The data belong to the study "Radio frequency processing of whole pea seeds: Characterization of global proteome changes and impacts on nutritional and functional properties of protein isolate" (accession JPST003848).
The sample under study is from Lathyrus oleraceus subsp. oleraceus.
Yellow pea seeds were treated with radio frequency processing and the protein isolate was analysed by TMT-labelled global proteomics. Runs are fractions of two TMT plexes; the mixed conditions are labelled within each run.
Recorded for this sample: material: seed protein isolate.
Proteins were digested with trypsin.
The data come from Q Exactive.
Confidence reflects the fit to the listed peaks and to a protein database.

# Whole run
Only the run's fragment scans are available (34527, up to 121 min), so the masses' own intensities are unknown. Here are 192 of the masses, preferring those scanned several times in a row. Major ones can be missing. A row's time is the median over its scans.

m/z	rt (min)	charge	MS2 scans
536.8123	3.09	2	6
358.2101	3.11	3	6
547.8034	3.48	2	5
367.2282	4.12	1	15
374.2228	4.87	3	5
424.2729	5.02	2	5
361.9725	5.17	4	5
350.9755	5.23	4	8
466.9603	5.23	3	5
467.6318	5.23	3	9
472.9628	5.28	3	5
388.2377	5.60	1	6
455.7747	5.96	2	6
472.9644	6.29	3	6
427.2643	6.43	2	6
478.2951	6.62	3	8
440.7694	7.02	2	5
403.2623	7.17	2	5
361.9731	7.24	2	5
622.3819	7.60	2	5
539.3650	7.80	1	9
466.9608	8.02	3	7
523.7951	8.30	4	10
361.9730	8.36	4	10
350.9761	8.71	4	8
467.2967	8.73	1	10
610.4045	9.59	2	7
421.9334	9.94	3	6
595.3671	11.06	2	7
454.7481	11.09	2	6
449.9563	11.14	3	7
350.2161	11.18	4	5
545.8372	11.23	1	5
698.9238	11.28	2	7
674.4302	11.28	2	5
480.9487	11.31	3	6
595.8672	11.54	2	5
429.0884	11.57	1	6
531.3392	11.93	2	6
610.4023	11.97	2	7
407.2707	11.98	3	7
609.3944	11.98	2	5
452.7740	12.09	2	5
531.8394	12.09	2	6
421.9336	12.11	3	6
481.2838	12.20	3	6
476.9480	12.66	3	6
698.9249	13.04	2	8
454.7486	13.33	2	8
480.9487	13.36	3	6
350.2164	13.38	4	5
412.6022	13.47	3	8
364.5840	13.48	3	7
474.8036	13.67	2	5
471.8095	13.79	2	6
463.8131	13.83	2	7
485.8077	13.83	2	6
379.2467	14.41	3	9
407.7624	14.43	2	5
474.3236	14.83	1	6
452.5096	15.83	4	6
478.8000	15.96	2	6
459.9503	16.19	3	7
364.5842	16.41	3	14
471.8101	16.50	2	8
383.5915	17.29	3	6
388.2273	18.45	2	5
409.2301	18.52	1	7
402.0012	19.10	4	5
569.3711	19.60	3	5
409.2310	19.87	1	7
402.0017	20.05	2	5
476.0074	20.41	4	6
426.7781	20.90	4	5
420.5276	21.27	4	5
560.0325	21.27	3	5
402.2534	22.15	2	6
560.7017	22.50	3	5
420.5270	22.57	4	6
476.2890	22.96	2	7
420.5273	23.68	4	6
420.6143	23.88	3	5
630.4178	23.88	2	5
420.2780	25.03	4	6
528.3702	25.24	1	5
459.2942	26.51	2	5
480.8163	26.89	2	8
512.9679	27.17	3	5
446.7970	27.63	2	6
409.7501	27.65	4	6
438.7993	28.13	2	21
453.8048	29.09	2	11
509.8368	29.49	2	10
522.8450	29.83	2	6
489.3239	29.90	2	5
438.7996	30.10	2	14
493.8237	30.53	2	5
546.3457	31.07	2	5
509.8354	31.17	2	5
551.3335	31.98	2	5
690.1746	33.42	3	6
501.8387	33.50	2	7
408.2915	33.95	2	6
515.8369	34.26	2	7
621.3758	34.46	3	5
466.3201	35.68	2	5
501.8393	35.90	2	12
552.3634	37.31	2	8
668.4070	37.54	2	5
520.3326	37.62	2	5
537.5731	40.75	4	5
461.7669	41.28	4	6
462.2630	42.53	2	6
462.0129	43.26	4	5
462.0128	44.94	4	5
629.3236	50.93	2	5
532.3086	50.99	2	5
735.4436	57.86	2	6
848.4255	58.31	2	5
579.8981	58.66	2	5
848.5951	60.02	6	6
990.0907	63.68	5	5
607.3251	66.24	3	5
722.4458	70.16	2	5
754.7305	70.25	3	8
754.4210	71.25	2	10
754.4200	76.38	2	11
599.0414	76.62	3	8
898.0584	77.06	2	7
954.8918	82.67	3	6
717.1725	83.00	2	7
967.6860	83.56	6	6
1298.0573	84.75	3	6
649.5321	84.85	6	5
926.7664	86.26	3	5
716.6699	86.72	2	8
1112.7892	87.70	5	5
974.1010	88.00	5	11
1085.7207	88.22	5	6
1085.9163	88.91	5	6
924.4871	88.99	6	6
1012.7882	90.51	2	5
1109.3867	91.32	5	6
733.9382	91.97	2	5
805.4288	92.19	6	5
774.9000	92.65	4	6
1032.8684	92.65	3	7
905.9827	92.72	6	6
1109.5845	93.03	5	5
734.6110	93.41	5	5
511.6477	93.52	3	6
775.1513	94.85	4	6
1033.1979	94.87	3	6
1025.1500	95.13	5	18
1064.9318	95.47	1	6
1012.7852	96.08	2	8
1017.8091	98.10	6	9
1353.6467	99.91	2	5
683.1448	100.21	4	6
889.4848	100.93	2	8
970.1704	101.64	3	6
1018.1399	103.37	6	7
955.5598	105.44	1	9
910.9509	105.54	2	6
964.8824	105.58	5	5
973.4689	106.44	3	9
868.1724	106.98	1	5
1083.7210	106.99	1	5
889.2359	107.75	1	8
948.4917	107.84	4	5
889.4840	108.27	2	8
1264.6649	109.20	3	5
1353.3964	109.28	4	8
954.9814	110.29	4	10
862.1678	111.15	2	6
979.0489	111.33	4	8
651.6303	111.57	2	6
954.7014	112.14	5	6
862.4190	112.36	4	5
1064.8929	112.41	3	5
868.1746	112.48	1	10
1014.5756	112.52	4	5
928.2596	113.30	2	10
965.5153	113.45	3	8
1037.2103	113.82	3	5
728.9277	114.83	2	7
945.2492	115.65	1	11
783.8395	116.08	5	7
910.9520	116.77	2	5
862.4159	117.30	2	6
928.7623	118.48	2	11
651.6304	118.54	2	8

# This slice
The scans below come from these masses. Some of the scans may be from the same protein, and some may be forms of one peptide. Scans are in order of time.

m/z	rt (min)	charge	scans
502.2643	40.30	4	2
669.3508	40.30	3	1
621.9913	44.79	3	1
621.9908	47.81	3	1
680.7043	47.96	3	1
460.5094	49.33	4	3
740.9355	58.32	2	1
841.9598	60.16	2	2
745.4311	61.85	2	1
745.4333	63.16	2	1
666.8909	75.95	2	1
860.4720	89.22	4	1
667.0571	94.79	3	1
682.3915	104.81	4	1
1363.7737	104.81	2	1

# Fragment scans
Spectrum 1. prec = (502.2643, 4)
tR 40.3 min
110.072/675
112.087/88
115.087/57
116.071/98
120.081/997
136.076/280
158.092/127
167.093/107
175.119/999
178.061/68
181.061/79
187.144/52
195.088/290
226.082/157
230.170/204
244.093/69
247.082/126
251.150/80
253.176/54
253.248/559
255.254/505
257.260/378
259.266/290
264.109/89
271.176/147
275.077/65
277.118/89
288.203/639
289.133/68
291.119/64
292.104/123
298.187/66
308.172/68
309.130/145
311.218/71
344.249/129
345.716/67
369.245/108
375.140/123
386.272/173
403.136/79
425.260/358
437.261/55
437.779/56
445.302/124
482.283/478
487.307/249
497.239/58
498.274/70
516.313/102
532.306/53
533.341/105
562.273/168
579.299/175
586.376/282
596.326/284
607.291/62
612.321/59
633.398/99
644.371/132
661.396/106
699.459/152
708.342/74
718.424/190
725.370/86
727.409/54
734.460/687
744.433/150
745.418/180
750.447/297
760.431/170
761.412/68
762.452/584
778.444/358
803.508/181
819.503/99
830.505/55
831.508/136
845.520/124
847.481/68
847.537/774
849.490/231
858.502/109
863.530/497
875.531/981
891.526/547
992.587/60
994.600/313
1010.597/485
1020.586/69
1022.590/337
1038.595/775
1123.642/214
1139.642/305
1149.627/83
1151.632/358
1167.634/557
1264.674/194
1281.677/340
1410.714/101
Matched peaks:
imm. H: 110.072
imm. R-NH3: 112.087
imm. F: 120.081
imm. Y: 136.076
y1-NH3: 158.092
int. GH-CO: 167.093
y1: 175.119
int. GH: 195.088
int. EN-H2O: 226.082
cleaved tag: 230.170
int. EN: 244.093
int. HI: 251.150
y2-NH3: 271.176
y2: 288.203
int. GHI: 308.172
int. NGH: 309.130
b1: 386.272
y3: 425.260
y4: 482.283
b2-NH3: 516.313
b2: 533.341
y5-NH3: 579.299
y5: 596.326
a3: 633.398
b3-NH3: 644.371
b3: 661.396
y6-NH3: 708.342
y6: 725.370
b4-H2O: 744.433
b4-NH3: 745.418
b4: 762.452
a5: 847.537
b5-NH3: 858.502
b5: 875.531
a6: 1010.597
b6-H2O: 1020.586
b6: 1038.595
a7: 1139.642
b7-H2O: 1149.627
b7: 1167.634
b8: 1281.677
b9: 1410.714
Plausible peptides:
1) (tmt)-RFQTLYENENGHIR, probability 0.99
Protein: Vicilin 47k (vc-2, D3VNE2)

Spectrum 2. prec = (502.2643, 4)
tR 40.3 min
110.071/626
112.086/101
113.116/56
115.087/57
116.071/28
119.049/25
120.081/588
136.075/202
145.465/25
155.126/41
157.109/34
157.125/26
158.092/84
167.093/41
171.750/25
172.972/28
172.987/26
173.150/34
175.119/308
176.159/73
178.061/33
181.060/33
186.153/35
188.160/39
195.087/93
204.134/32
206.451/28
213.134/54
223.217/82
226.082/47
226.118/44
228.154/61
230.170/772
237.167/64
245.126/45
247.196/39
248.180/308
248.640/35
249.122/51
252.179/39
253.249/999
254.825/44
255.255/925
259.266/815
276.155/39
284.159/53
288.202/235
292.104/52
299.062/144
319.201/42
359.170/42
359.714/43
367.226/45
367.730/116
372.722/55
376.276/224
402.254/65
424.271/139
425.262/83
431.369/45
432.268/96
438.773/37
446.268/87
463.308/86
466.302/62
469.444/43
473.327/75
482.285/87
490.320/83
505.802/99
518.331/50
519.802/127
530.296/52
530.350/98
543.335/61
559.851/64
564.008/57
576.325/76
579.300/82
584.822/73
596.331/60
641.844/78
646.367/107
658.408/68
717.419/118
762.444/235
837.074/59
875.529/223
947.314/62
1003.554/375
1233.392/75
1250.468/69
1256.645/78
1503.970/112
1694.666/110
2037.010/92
The same precursor as scan 1 and at about the same time. Recurring here: scan 1's b4, b5, y1, y2, y3, y4 and y5.
Matched peaks:
imm. H: 110.071
imm. R-NH3: 112.086
imm. F: 120.081
imm. Y: 136.075
y1-H2O: 157.109
y1-NH3: 158.092
y1: 175.119
y3++: 213.134
cleaved tag: 230.170
y2: 288.202
b4-H2O++: 372.722
y3: 425.262
y4: 482.285
b6++: 519.802
y5-NH3: 579.300
y5: 596.331
b4: 762.444
b5: 875.529
Plausible peptides:
1) (tmt)-RFQTLYENENGHIR, probability 0.99
Protein: Vicilin 47k (vc-2, D3VNE2)

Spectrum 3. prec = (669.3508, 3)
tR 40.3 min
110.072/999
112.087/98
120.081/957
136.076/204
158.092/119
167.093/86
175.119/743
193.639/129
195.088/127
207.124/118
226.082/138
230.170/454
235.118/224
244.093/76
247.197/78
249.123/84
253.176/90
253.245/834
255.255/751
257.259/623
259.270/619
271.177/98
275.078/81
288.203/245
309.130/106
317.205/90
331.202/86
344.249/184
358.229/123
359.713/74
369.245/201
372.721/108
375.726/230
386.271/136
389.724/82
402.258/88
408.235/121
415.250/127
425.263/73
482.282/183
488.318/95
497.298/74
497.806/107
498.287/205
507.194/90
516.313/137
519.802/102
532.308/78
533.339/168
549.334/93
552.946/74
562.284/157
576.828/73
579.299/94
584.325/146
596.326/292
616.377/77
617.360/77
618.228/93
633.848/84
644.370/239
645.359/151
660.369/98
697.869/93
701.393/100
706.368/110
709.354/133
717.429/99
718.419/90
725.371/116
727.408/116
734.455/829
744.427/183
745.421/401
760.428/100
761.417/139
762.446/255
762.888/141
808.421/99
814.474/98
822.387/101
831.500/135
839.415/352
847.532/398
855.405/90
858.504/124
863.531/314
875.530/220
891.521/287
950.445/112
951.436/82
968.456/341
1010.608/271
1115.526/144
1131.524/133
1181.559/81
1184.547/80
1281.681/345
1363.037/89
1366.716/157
Same neutral mass as scan 1, in a different charge state and at about the same time. The peaks in common include that scan's b5, b8, y1, y2, y3, y4, y5 and y6.
Matched peaks:
imm. H: 110.072
imm. R-NH3: 112.087
imm. F: 120.081
imm. Y: 136.076
y1-NH3: 158.092
int. GH-CO: 167.093
y1: 175.119
b1++: 193.639
int. GH: 195.088
int. EN-H2O: 226.082
cleaved tag: 230.170
int. EN: 244.093
y2-NH3: 271.177
y2: 288.203
int. NGH: 309.130
b3++: 331.202
b4-H2O++: 372.721
b1: 386.271
y3-NH3: 408.235
y3: 425.263
y4: 482.282
b2-NH3: 516.313
b6++: 519.802
b2: 533.339
y5-NH3: 579.299
b7++: 584.325
y5: 596.326
b3-NH3: 644.370
y6: 725.371
a4: 734.455
b4-NH3: 745.421
b4: 762.446
b10++: 762.888
y7-NH3: 822.387
y7: 839.415
a5: 847.532
b5-NH3: 858.504
b5: 875.530
y8-H2O: 950.445
y8-NH3: 951.436
y8: 968.456
y9: 1131.524
b8: 1281.681
Plausible peptides:
1) (tmt)-RFQTLYENENGHIR, probability 0.99
Protein: Vicilin 47k (vc-2, D3VNE2)

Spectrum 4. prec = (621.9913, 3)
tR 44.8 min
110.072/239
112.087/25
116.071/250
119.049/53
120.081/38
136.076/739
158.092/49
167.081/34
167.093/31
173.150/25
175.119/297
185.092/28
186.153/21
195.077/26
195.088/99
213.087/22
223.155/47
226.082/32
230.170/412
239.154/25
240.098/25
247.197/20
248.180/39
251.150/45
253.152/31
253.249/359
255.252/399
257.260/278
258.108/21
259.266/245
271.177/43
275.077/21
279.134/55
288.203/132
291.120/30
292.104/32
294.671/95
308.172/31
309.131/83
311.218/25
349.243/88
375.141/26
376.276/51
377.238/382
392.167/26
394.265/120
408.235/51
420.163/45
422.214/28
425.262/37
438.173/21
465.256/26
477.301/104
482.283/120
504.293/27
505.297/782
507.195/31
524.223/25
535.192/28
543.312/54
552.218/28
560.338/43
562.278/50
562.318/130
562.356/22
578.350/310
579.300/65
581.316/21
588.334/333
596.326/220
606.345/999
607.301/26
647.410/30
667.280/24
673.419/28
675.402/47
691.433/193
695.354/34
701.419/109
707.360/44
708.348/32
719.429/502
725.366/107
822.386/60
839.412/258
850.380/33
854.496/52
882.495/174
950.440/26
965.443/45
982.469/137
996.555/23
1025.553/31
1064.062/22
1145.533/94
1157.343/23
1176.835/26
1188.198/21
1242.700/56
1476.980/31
Relative to scan 1, this peptide measures about 142.08 Da lighter. The peaks in common include that scan's y1, y2, y3, y4, y5 and y6. Moved by the same mass: that scan's b7 to 1025.553 (b6 here).
Matched peaks:
imm. H: 110.072
imm. R-NH3: 112.087
imm. F: 120.081
imm. Y: 136.076
y1-NH3: 158.092
int. GH-CO: 167.093
y1: 175.119
int. GH: 195.088
int. HI-CO: 223.155
cleaved tag: 230.170
int. E(me)N-H2O: 240.098
int. HI: 251.150
int. E(me)N: 258.108
y2-NH3: 271.177
y2: 288.203
int. GHI: 308.172
int. NGH: 309.131
a1: 349.243
b1: 377.238
y3-NH3: 408.235
int. NGHI: 422.214
y3: 425.262
int. ENGH: 438.173
y4-NH3: 465.256
a2: 477.301
y4: 482.283
b2: 505.297
a3: 578.350
y5-NH3: 579.300
b3-H2O: 588.334
y5: 596.326
b3: 606.345
a4: 691.433
b4-H2O: 701.419
y6-H2O: 707.360
y6-NH3: 708.348
b4: 719.429
y6: 725.366
y7-NH3: 822.386
y7: 839.412
a5: 854.496
b5: 882.495
y8-NH3: 965.443
y8: 982.469
b6: 1025.553
y9: 1145.533
Plausible peptides:
1) (tmt)-FQTLYE(me)NENGHIR, probability 0.90
Protein: Vicilin 47k (vc-2, D3VNE2)

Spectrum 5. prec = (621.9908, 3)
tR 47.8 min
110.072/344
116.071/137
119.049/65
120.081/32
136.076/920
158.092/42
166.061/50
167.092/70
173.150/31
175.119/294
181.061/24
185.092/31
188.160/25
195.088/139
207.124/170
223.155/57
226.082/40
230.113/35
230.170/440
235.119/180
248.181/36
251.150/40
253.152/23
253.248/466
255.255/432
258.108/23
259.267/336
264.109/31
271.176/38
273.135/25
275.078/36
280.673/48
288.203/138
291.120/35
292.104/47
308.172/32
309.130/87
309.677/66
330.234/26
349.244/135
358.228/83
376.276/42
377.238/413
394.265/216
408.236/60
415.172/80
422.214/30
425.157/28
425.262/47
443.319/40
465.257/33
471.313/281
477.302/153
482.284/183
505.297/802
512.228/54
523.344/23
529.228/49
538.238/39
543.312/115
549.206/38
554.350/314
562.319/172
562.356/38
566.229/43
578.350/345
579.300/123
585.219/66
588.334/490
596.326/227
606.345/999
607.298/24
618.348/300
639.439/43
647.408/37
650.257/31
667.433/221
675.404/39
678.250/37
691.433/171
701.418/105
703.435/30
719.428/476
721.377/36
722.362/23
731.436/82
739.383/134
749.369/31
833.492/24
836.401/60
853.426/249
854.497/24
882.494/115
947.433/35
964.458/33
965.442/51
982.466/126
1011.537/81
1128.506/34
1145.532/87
The same precursor as scan 4, but 3 min later. A modification may sit on another residue here, which would move the fragments between the two sites. Recurring here: scan 4's b5, y1, y2, y3, y4, y5, y8 and y9.
Matched peaks:
imm. H: 110.072
imm. F: 120.081
imm. Y: 136.076
y1-NH3: 158.092
int. GH-CO: 167.092
y1: 175.119
int. GH: 195.088
int. HI-CO: 223.155
int. QT: 230.113
cleaved tag: 230.170
int. HI: 251.150
int. NE(me): 258.108
y2-NH3: 271.176
y2: 288.203
int. GHI: 308.172
int. NGH: 309.130
a1: 349.244
b1: 377.238
y3-NH3: 408.236
int. NGHI: 422.214
y3: 425.262
y4-NH3: 465.257
a2: 477.302
y4: 482.284
b2: 505.297
a3: 578.350
y5-NH3: 579.300
b3-H2O: 588.334
y5: 596.326
b3: 606.345
a4: 691.433
b4-H2O: 701.418
b4: 719.428
y6-H2O: 721.377
y6-NH3: 722.362
y6: 739.383
y7-NH3: 836.401
y7: 853.426
a5: 854.497
b5: 882.494
y8-H2O: 964.458
y8-NH3: 965.442
y8: 982.466
b6: 1011.537
y9-NH3: 1128.506
y9: 1145.532
Plausible peptides:
1) (tmt)-FQTLYENE(me)NGHIR, probability 0.90
Protein: Vicilin 47k (vc-2, D3VNE2)

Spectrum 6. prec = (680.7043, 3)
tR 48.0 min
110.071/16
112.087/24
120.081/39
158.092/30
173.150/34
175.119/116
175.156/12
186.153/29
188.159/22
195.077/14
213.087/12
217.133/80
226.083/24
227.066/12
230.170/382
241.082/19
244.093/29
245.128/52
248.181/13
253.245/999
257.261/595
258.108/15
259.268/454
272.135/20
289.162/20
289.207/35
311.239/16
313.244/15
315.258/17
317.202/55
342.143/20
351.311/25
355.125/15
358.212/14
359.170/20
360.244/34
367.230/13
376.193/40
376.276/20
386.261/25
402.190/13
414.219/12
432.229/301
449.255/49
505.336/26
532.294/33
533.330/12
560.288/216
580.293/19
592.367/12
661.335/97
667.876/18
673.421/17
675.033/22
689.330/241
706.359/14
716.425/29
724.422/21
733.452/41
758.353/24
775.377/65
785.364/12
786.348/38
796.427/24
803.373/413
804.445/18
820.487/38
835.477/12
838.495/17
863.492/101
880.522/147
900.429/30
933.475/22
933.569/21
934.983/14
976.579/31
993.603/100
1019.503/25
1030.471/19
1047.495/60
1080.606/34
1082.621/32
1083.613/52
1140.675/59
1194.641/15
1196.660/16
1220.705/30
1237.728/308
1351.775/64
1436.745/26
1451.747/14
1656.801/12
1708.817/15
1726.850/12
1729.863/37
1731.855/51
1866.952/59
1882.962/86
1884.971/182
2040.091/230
Matched peaks:
imm. R-NH3: 112.087
imm. F: 120.081
y1-NH3: 158.092
y1: 175.119
cleaved tag: 230.170
y2-NH3: 272.135
y2: 289.162
a1: 289.207
b1: 317.202
int. PFI: 358.212
y3-NH3: 359.170
y4++: 367.230
y3: 376.193
b2-H2O: 414.219
b2: 432.229
a3: 532.294
b3: 560.288
int. FK(tmt)S: 592.367
a4: 661.335
y9-NH3++: 667.876
precursor-NH3+++: 675.033
b4: 689.330
y4-NH3: 716.425
y4: 733.452
a5: 775.377
b5-H2O: 785.364
b5-NH3: 786.348
y11-NH3++: 796.427
b5: 803.373
y5-NH3: 863.492
y5: 880.522
b6: 900.429
y6-NH3: 976.579
y6: 993.603
a7: 1019.503
b7-NH3: 1030.471
b7: 1047.495
y7: 1140.675
y8-NH3: 1220.705
y8: 1237.728
y9: 1351.775
precursor: 2040.091
Plausible peptides:
1) (tmt)-SDQENPFIFK(tmt)SNR, probability 0.99
Protein: Vicilin 47k (vc-2, D3VNE2)

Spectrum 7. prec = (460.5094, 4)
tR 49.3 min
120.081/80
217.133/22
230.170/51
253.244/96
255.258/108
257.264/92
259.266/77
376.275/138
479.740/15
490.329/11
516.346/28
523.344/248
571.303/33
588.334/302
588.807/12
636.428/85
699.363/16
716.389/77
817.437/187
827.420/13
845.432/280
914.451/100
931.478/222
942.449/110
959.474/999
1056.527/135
Matched peaks:
imm. F: 120.081
cleaved tag: 230.170
y1: 376.275
y2: 523.344
b3-NH3: 571.303
b3: 588.334
y3: 636.428
b4-NH3: 699.363
b4: 716.389
a5: 817.437
b5-H2O: 827.420
b5: 845.432
a6: 931.478
b6-NH3: 942.449
b6: 959.474
b7: 1056.527
Plausible peptides:
1) (tmt)-RSDQENPFIFK(tmt), probability 0.99
Protein: Vicilin 47k (vc-2, D3VNE2)

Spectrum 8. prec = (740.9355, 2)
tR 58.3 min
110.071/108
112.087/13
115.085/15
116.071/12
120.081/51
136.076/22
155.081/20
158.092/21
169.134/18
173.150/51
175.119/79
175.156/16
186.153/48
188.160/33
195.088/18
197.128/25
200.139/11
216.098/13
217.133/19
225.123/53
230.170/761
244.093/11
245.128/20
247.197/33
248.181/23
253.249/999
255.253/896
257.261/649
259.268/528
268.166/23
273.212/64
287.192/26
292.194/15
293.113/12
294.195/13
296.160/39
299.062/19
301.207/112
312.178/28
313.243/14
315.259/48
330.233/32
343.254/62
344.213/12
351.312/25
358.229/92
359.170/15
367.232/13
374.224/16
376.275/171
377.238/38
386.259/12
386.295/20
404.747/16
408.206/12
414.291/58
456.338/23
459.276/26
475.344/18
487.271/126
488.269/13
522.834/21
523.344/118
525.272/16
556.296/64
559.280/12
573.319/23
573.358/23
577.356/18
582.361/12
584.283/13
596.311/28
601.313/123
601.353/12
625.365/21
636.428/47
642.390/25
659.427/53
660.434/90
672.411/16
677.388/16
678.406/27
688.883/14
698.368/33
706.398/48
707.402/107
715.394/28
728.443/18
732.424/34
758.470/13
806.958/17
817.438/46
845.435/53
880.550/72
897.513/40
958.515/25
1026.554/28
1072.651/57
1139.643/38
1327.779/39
Against scan 7, the neutral mass is about 358.15 Da lighter. Shared peaks include scan 7's y1, y2 and y3. Moved by the same mass: scan 7's b4 to 358.229 (b1 here), b5 to 487.271 (b2 here), b6 to 601.313 (b3 here), b7 to 698.368 (b4 here).
Matched peaks:
imm. F: 120.081
cleaved tag: 230.170
a1: 330.233
b1: 358.229
y1: 376.275
a2: 459.276
b2: 487.271
y2: 523.344
a3: 573.319
b3-NH3: 584.283
b3: 601.313
y3: 636.428
b4: 698.368
precursor-NH3++: 732.424
a5: 817.438
b5: 845.435
y5: 880.550
b6: 958.515
Plausible peptides:
1) (tmt)-QENPFIFK(tmt), probability 0.90
Protein: Vicilin 47k (vc-2, D3VNE2)

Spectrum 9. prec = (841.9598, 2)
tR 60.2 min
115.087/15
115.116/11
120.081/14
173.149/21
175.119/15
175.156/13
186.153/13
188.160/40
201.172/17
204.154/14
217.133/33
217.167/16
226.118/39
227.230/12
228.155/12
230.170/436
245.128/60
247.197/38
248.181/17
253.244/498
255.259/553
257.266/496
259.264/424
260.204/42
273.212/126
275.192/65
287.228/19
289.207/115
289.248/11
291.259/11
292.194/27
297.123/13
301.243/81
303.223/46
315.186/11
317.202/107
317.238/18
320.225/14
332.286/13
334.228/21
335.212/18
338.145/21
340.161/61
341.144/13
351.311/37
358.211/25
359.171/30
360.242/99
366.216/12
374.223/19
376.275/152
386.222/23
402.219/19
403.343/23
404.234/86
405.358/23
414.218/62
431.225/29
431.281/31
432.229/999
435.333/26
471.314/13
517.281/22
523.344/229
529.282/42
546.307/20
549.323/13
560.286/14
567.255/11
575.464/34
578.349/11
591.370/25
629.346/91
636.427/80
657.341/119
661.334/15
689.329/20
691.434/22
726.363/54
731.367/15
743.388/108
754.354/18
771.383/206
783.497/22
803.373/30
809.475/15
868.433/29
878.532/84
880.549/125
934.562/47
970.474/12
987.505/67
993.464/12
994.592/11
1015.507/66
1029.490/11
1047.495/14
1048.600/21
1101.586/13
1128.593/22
Compared with scan 7, this peptide measures about 156.10 Da lighter. The peaks in common include scan 7's y1, y2 and y3. Shifted by that mass: scan 7's b3 to 432.229 (b2 here), b4 to 560.286 (b3 here), b5 to 689.329 (b4 here), b6 to 803.373 (b5 here).
Matched peaks:
imm. F: 120.081
cleaved tag: 230.170
a1: 289.207
b1: 317.202
int. ENP: 341.144
int. PFI: 358.211
int. NPF: 359.171
y1: 376.275
a2: 404.234
b2-H2O: 414.218
b2: 432.229
y2: 523.344
b3: 560.286
y3: 636.427
a4: 661.334
b4: 689.329
y4: 783.497
b5: 803.373
y5: 880.549
y6: 994.592
b7-H2O: 1029.490
b7: 1047.495
Plausible peptides:
1) (tmt)-SDQENPFIFK(tmt), probability 0.99
Protein: Vicilin 47k (vc-2, D3VNE2)

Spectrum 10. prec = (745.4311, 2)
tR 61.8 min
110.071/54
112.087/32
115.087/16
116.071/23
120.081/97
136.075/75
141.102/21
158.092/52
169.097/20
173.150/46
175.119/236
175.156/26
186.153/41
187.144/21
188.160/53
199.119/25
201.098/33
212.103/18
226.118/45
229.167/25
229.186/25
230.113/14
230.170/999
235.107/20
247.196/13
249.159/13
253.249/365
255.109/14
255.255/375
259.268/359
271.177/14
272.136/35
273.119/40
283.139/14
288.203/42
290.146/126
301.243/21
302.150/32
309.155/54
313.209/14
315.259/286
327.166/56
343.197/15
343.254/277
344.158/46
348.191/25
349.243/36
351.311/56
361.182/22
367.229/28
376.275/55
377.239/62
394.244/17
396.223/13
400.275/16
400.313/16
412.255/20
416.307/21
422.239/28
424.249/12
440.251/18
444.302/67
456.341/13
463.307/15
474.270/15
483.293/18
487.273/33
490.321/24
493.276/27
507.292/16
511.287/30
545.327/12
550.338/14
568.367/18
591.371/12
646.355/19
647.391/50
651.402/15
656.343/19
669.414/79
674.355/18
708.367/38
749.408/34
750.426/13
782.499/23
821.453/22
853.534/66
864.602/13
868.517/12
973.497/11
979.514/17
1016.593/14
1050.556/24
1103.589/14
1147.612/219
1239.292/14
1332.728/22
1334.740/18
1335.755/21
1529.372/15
Matched peaks:
imm. R-NH3: 112.087
imm. Y: 136.075
y1-NH3: 158.092
y1: 175.119
int. AGT-H2O: 212.103
int. PAG: 226.118
int. AGT: 230.113
cleaved tag: 230.170
y2-H2O: 272.136
y2-NH3: 273.119
y2: 290.146
a1: 315.259
int. PAGT: 327.166
int. AGTI: 343.197
b1: 343.254
y3-NH3: 344.158
int. IAY: 348.191
y3: 361.182
int. PAGTI: 440.251
y4: 474.270
int. PAGTIA: 511.287
b4: 568.367
b5-H2O: 651.402
b5: 669.414
y6: 708.367
b6: 782.499
y7: 821.453
b7: 853.534
y9: 979.514
b8: 1016.593
y10: 1050.556
y11: 1147.612
Plausible peptides:
1) (tmt)-LPAGTIAYLAN(deam)R, probability 0.99
Protein: Vicilin 47k (vc-2, D3VNE2)

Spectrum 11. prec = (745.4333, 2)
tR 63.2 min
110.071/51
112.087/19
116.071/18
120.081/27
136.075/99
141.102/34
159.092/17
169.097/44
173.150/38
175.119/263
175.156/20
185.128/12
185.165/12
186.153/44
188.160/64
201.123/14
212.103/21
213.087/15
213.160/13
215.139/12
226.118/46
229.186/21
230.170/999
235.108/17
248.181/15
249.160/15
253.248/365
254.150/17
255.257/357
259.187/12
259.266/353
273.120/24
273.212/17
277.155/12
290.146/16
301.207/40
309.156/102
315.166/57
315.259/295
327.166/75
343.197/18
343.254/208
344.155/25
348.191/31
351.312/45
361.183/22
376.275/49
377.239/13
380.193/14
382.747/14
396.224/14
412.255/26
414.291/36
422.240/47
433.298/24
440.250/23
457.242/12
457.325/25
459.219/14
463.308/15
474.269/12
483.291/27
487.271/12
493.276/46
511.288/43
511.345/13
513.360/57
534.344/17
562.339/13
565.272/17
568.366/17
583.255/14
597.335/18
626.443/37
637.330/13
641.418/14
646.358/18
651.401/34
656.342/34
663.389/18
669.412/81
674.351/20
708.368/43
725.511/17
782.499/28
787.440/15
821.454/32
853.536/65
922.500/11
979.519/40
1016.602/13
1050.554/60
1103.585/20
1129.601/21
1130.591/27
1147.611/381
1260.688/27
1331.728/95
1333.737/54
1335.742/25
The same precursor as scan 10. Recurring here: that scan's y2, y3, y4, y6, y7, y9, y10 and y11.
Matched peaks:
imm. R-NH3: 112.087
imm. Y: 136.075
y1: 175.119
int. PAG: 226.118
cleaved tag: 230.170
y2-NH3: 273.120
y2: 290.146
a1: 315.259
int. PAGT: 327.166
int. AGTI: 343.197
b1: 343.254
y3-NH3: 344.155
int. IAY: 348.191
y3: 361.183
int. PAGTI: 440.250
y4-NH3: 457.242
y4: 474.269
int. PAGTIA: 511.288
b3: 511.345
b4: 568.366
y5: 637.330
a5: 641.418
b5-H2O: 651.401
b5: 669.412
y6: 708.368
b6: 782.499
y7: 821.454
b7: 853.536
y8: 922.500
y9: 979.519
b8: 1016.602
y10: 1050.554
y11-H2O: 1129.601
y11-NH3: 1130.591
y11: 1147.611
Plausible peptides:
1) (tmt)-LPAGTIAYLAN(deam)R, probability 0.99
Protein: Vicilin 47k (vc-2, D3VNE2)

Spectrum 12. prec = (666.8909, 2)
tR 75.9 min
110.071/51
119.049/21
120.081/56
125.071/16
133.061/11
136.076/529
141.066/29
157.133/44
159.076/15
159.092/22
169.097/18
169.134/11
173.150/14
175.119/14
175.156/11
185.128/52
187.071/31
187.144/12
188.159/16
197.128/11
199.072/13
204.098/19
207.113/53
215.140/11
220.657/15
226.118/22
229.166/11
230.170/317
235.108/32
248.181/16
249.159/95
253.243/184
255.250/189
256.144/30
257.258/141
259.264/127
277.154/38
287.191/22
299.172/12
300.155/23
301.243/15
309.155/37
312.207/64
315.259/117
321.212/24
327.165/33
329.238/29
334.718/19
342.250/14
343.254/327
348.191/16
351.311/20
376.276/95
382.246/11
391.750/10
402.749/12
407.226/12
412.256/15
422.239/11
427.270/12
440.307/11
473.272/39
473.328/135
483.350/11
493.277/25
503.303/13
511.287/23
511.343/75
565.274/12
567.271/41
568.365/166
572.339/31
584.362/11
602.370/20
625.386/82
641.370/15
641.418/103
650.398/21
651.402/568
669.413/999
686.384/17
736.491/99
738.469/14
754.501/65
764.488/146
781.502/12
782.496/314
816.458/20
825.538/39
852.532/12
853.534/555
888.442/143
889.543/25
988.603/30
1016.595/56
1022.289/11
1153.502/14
Relative to scan 10, the neutral mass is about 157.08 Da lighter. The peaks in common include scan 10's b1, b4, b5, b6, b7 and b8. Moved by the same mass: scan 10's y2 to 133.061 (y1 here), y3 to 204.098 (y2 here).
Matched peaks:
y1: 133.061
imm. Y: 136.076
int. GT-H2O: 141.066
int. IA-CO: 157.133
int. GT: 159.076
int. PA: 169.097
int. IA: 185.128
y2-NH3: 187.071
int. TI-CO: 187.144
int. TI-H2O: 197.128
y2: 204.098
int. AY-CO: 207.113
int. TI: 215.140
int. PAG: 226.118
cleaved tag: 230.170
int. AY: 235.108
int. YL-CO: 249.159
int. YL: 277.154
y3-H2O: 299.172
y3-NH3: 300.155
a1: 315.259
int. PAGT: 327.165
b1: 343.254
int. IAY: 348.191
b2: 440.307
a3: 483.350
int. PAGTIA: 511.287
b3: 511.343
b4: 568.365
a5: 641.418
b5-H2O: 651.402
b5: 669.413
a6: 754.501
b6-H2O: 764.488
b6: 782.496
a7: 825.538
b7: 853.534
a8: 988.603
b8: 1016.595
Plausible peptides:
1) (tmt)-LPAGTIAYLAN, probability 0.99
Protein: Vicilin 47k (vc-2, D3VNE2)

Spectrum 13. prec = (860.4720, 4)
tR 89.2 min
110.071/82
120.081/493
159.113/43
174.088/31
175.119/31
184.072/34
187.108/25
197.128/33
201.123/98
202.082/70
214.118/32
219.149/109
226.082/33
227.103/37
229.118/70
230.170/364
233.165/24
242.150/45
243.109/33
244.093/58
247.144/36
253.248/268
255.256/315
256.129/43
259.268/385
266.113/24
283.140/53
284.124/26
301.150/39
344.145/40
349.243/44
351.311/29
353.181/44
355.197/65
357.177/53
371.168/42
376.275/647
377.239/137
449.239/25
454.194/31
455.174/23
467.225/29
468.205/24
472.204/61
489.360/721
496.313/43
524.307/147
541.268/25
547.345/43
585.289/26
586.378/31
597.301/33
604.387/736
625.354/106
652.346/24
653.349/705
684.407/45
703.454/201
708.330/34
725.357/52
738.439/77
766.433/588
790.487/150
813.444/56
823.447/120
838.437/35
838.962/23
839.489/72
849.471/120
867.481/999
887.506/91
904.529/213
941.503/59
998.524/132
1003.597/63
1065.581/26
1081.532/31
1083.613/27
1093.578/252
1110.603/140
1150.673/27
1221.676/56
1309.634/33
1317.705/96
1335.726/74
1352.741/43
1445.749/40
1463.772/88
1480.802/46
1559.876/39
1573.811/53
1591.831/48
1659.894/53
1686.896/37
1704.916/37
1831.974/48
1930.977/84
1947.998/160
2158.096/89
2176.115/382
Matched peaks: none made
Plausible peptides: unidentified

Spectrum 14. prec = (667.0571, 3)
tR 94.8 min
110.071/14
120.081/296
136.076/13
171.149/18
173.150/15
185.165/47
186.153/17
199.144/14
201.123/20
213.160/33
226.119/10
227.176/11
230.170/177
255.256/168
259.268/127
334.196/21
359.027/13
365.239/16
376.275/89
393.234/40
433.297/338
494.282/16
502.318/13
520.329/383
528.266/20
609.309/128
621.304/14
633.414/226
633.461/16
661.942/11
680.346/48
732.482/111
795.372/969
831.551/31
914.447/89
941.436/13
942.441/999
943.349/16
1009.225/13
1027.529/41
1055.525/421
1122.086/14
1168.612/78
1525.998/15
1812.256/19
Matched peaks:
imm. F: 120.081
imm. Y: 136.076
int. VV-CO: 171.149
int. LV-CO: 185.165
int. VV: 199.144
int. LS: 201.123
int. LV: 213.160
int. IL: 227.176
cleaved tag: 230.170
a1: 365.239
y1: 376.275
b1: 393.234
y2: 433.297
b2: 494.282
y3-H2O: 502.318
y3: 520.329
b3: 609.309
y4: 633.414
b4: 680.346
y5: 732.482
b5: 795.372
y6: 831.551
a6: 914.447
b6: 942.441
a7: 1027.529
b7: 1055.525
b8: 1168.612
Plausible peptides:
1) (tmt)-YTDADFILVVLSGK(tmt), probability 0.99
Protein: a variant or close relative of Vicilin 47k (vc-2, D3VNE2)

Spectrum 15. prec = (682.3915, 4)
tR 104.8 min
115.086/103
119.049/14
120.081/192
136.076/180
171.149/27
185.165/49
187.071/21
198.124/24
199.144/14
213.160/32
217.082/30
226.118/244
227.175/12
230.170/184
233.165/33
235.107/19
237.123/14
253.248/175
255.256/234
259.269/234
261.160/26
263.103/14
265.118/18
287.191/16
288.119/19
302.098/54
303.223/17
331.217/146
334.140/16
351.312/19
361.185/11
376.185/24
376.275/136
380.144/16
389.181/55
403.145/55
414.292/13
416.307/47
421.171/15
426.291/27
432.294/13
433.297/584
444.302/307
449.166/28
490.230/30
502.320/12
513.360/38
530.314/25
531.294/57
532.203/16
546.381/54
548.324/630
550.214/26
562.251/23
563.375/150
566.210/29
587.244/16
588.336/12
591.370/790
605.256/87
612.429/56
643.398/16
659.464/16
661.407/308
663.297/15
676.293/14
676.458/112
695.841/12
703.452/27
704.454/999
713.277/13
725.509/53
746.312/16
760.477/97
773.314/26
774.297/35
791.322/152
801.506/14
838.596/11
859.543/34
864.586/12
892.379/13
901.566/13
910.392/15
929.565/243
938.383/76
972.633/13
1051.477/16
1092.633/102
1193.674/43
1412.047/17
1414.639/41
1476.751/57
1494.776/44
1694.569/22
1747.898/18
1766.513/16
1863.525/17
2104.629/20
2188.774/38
Matched peaks:
imm. F: 120.081
imm. Y: 136.076
int. VV-CO: 171.149
int. LV-CO: 185.165
int. DA: 187.071
int. PQ-CO: 198.124
int. VV: 199.144
int. LV: 213.160
int. TD: 217.082
int. PQ: 226.118
int. IL: 227.175
cleaved tag: 230.170
int. LF-CO: 233.165
int. DF-CO: 235.107
int. YT-CO: 237.123
int. LF: 261.160
int. DF: 263.103
int. YT: 265.118
int. TDA: 288.119
int. DAD: 302.098
a1: 303.223
b1: 331.217
int. ADF: 334.140
int. DFI: 376.185
y1: 376.275
int. YTD: 380.144
int. PQY: 389.181
int. TDAD: 403.145
a2: 416.307
b2-H2O: 426.291
y2: 433.297
b2: 444.302
int. DADF: 449.166
int. PQYT: 490.230
y3-H2O: 530.314
y3-NH3: 531.294
y3: 548.324
a3: 563.375
b3: 591.370
int. PQYTD: 605.256
y4-H2O: 643.398
y4: 661.407
int. PQYTDA: 676.293
a4: 676.458
b4: 704.454
y5: 760.477
b5: 801.506
y6: 859.543
a6: 901.566
b6: 929.565
y7: 972.633
b7: 1092.633
b8: 1193.674
b11-H2O: 1476.751
b11: 1494.776
Plausible peptides:
1) (tmt)-TLFLPQYTDADFILVVLS(fo)GK(tmt), probability 0.45
2) (tmt)-TIFLPQYTDADFILVVLS(fo)GK(tmt), probability 0.45
Protein: a variant or close relative of Vicilin 47k (vc-2, D3VNE2)

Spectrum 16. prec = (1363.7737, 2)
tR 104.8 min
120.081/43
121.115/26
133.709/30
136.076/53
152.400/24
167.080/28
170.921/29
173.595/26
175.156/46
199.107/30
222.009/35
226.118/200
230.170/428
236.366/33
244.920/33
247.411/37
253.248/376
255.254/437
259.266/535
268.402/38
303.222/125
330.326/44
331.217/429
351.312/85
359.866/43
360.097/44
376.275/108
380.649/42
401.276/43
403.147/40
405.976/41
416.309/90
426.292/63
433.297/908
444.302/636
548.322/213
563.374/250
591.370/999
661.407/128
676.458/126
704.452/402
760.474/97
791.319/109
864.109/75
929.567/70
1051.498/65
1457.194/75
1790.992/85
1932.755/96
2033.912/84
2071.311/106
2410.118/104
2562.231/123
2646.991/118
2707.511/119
Matched peaks:
imm. F: 120.081
imm. Y: 136.076
int. PQ: 226.118
cleaved tag: 230.170
a1: 303.222
b1: 331.217
y1: 376.275
int. TDAD: 403.147
a2: 416.309
b2-H2O: 426.292
y2: 433.297
b2: 444.302
y3: 548.322
a3: 563.374
b3: 591.370
y4: 661.407
a4: 676.458
b4: 704.452
y5: 760.474
b6: 929.567
Plausible peptides:
1) (tmt)-TLFLPQYTDADFILVVLS(fo)GK(tmt), probability 0.45
2) (tmt)-TIFLPQYTDADFILVVLS(fo)GK(tmt), probability 0.45
Protein: a variant or close relative of Vicilin 47k (vc-2, D3VNE2)

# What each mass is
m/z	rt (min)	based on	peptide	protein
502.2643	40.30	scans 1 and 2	(tmt)-RFQTLYENENGHIR	vc-2
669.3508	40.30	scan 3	(tmt)-RFQTLYENENGHIR	vc-2
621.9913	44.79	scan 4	(tmt)-FQTLYE(me)NENGHIR	vc-2
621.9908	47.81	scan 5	(tmt)-FQTLYENE(me)NGHIR	vc-2
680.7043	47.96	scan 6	(tmt)-SDQENPFIFK(tmt)SNR	vc-2
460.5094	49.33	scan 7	(tmt)-RSDQENPFIFK(tmt)	vc-2
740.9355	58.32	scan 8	(tmt)-QENPFIFK(tmt)	vc-2
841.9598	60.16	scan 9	(tmt)-SDQENPFIFK(tmt)	vc-2
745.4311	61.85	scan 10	(tmt)-LPAGTIAYLAN(deam)R	vc-2
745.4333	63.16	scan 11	(tmt)-LPAGTIAYLAN(deam)R	vc-2
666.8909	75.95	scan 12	(tmt)-LPAGTIAYLAN	vc-2
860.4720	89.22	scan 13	unknown	-
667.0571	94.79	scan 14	(tmt)-YTDADFILVVLSGK(tmt)	a variant or close relative of vc-2
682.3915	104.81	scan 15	(tmt)-TLFLPQYTDADFILVVLS(fo)GK(tmt) (I or L uncertain)	a variant or close relative of vc-2
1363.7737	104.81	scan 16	(tmt)-TLFLPQYTDADFILVVLS(fo)GK(tmt) (I or L uncertain)	a variant or close relative of vc-2

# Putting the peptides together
- Scans 1, 2, 3, 4, 5, 6, 7, 8, 9, 10, 11, 12, 14, 15 and 16: 10 peptides of Vicilin 47k (vc-2, D3VNE2) or of its close relatives.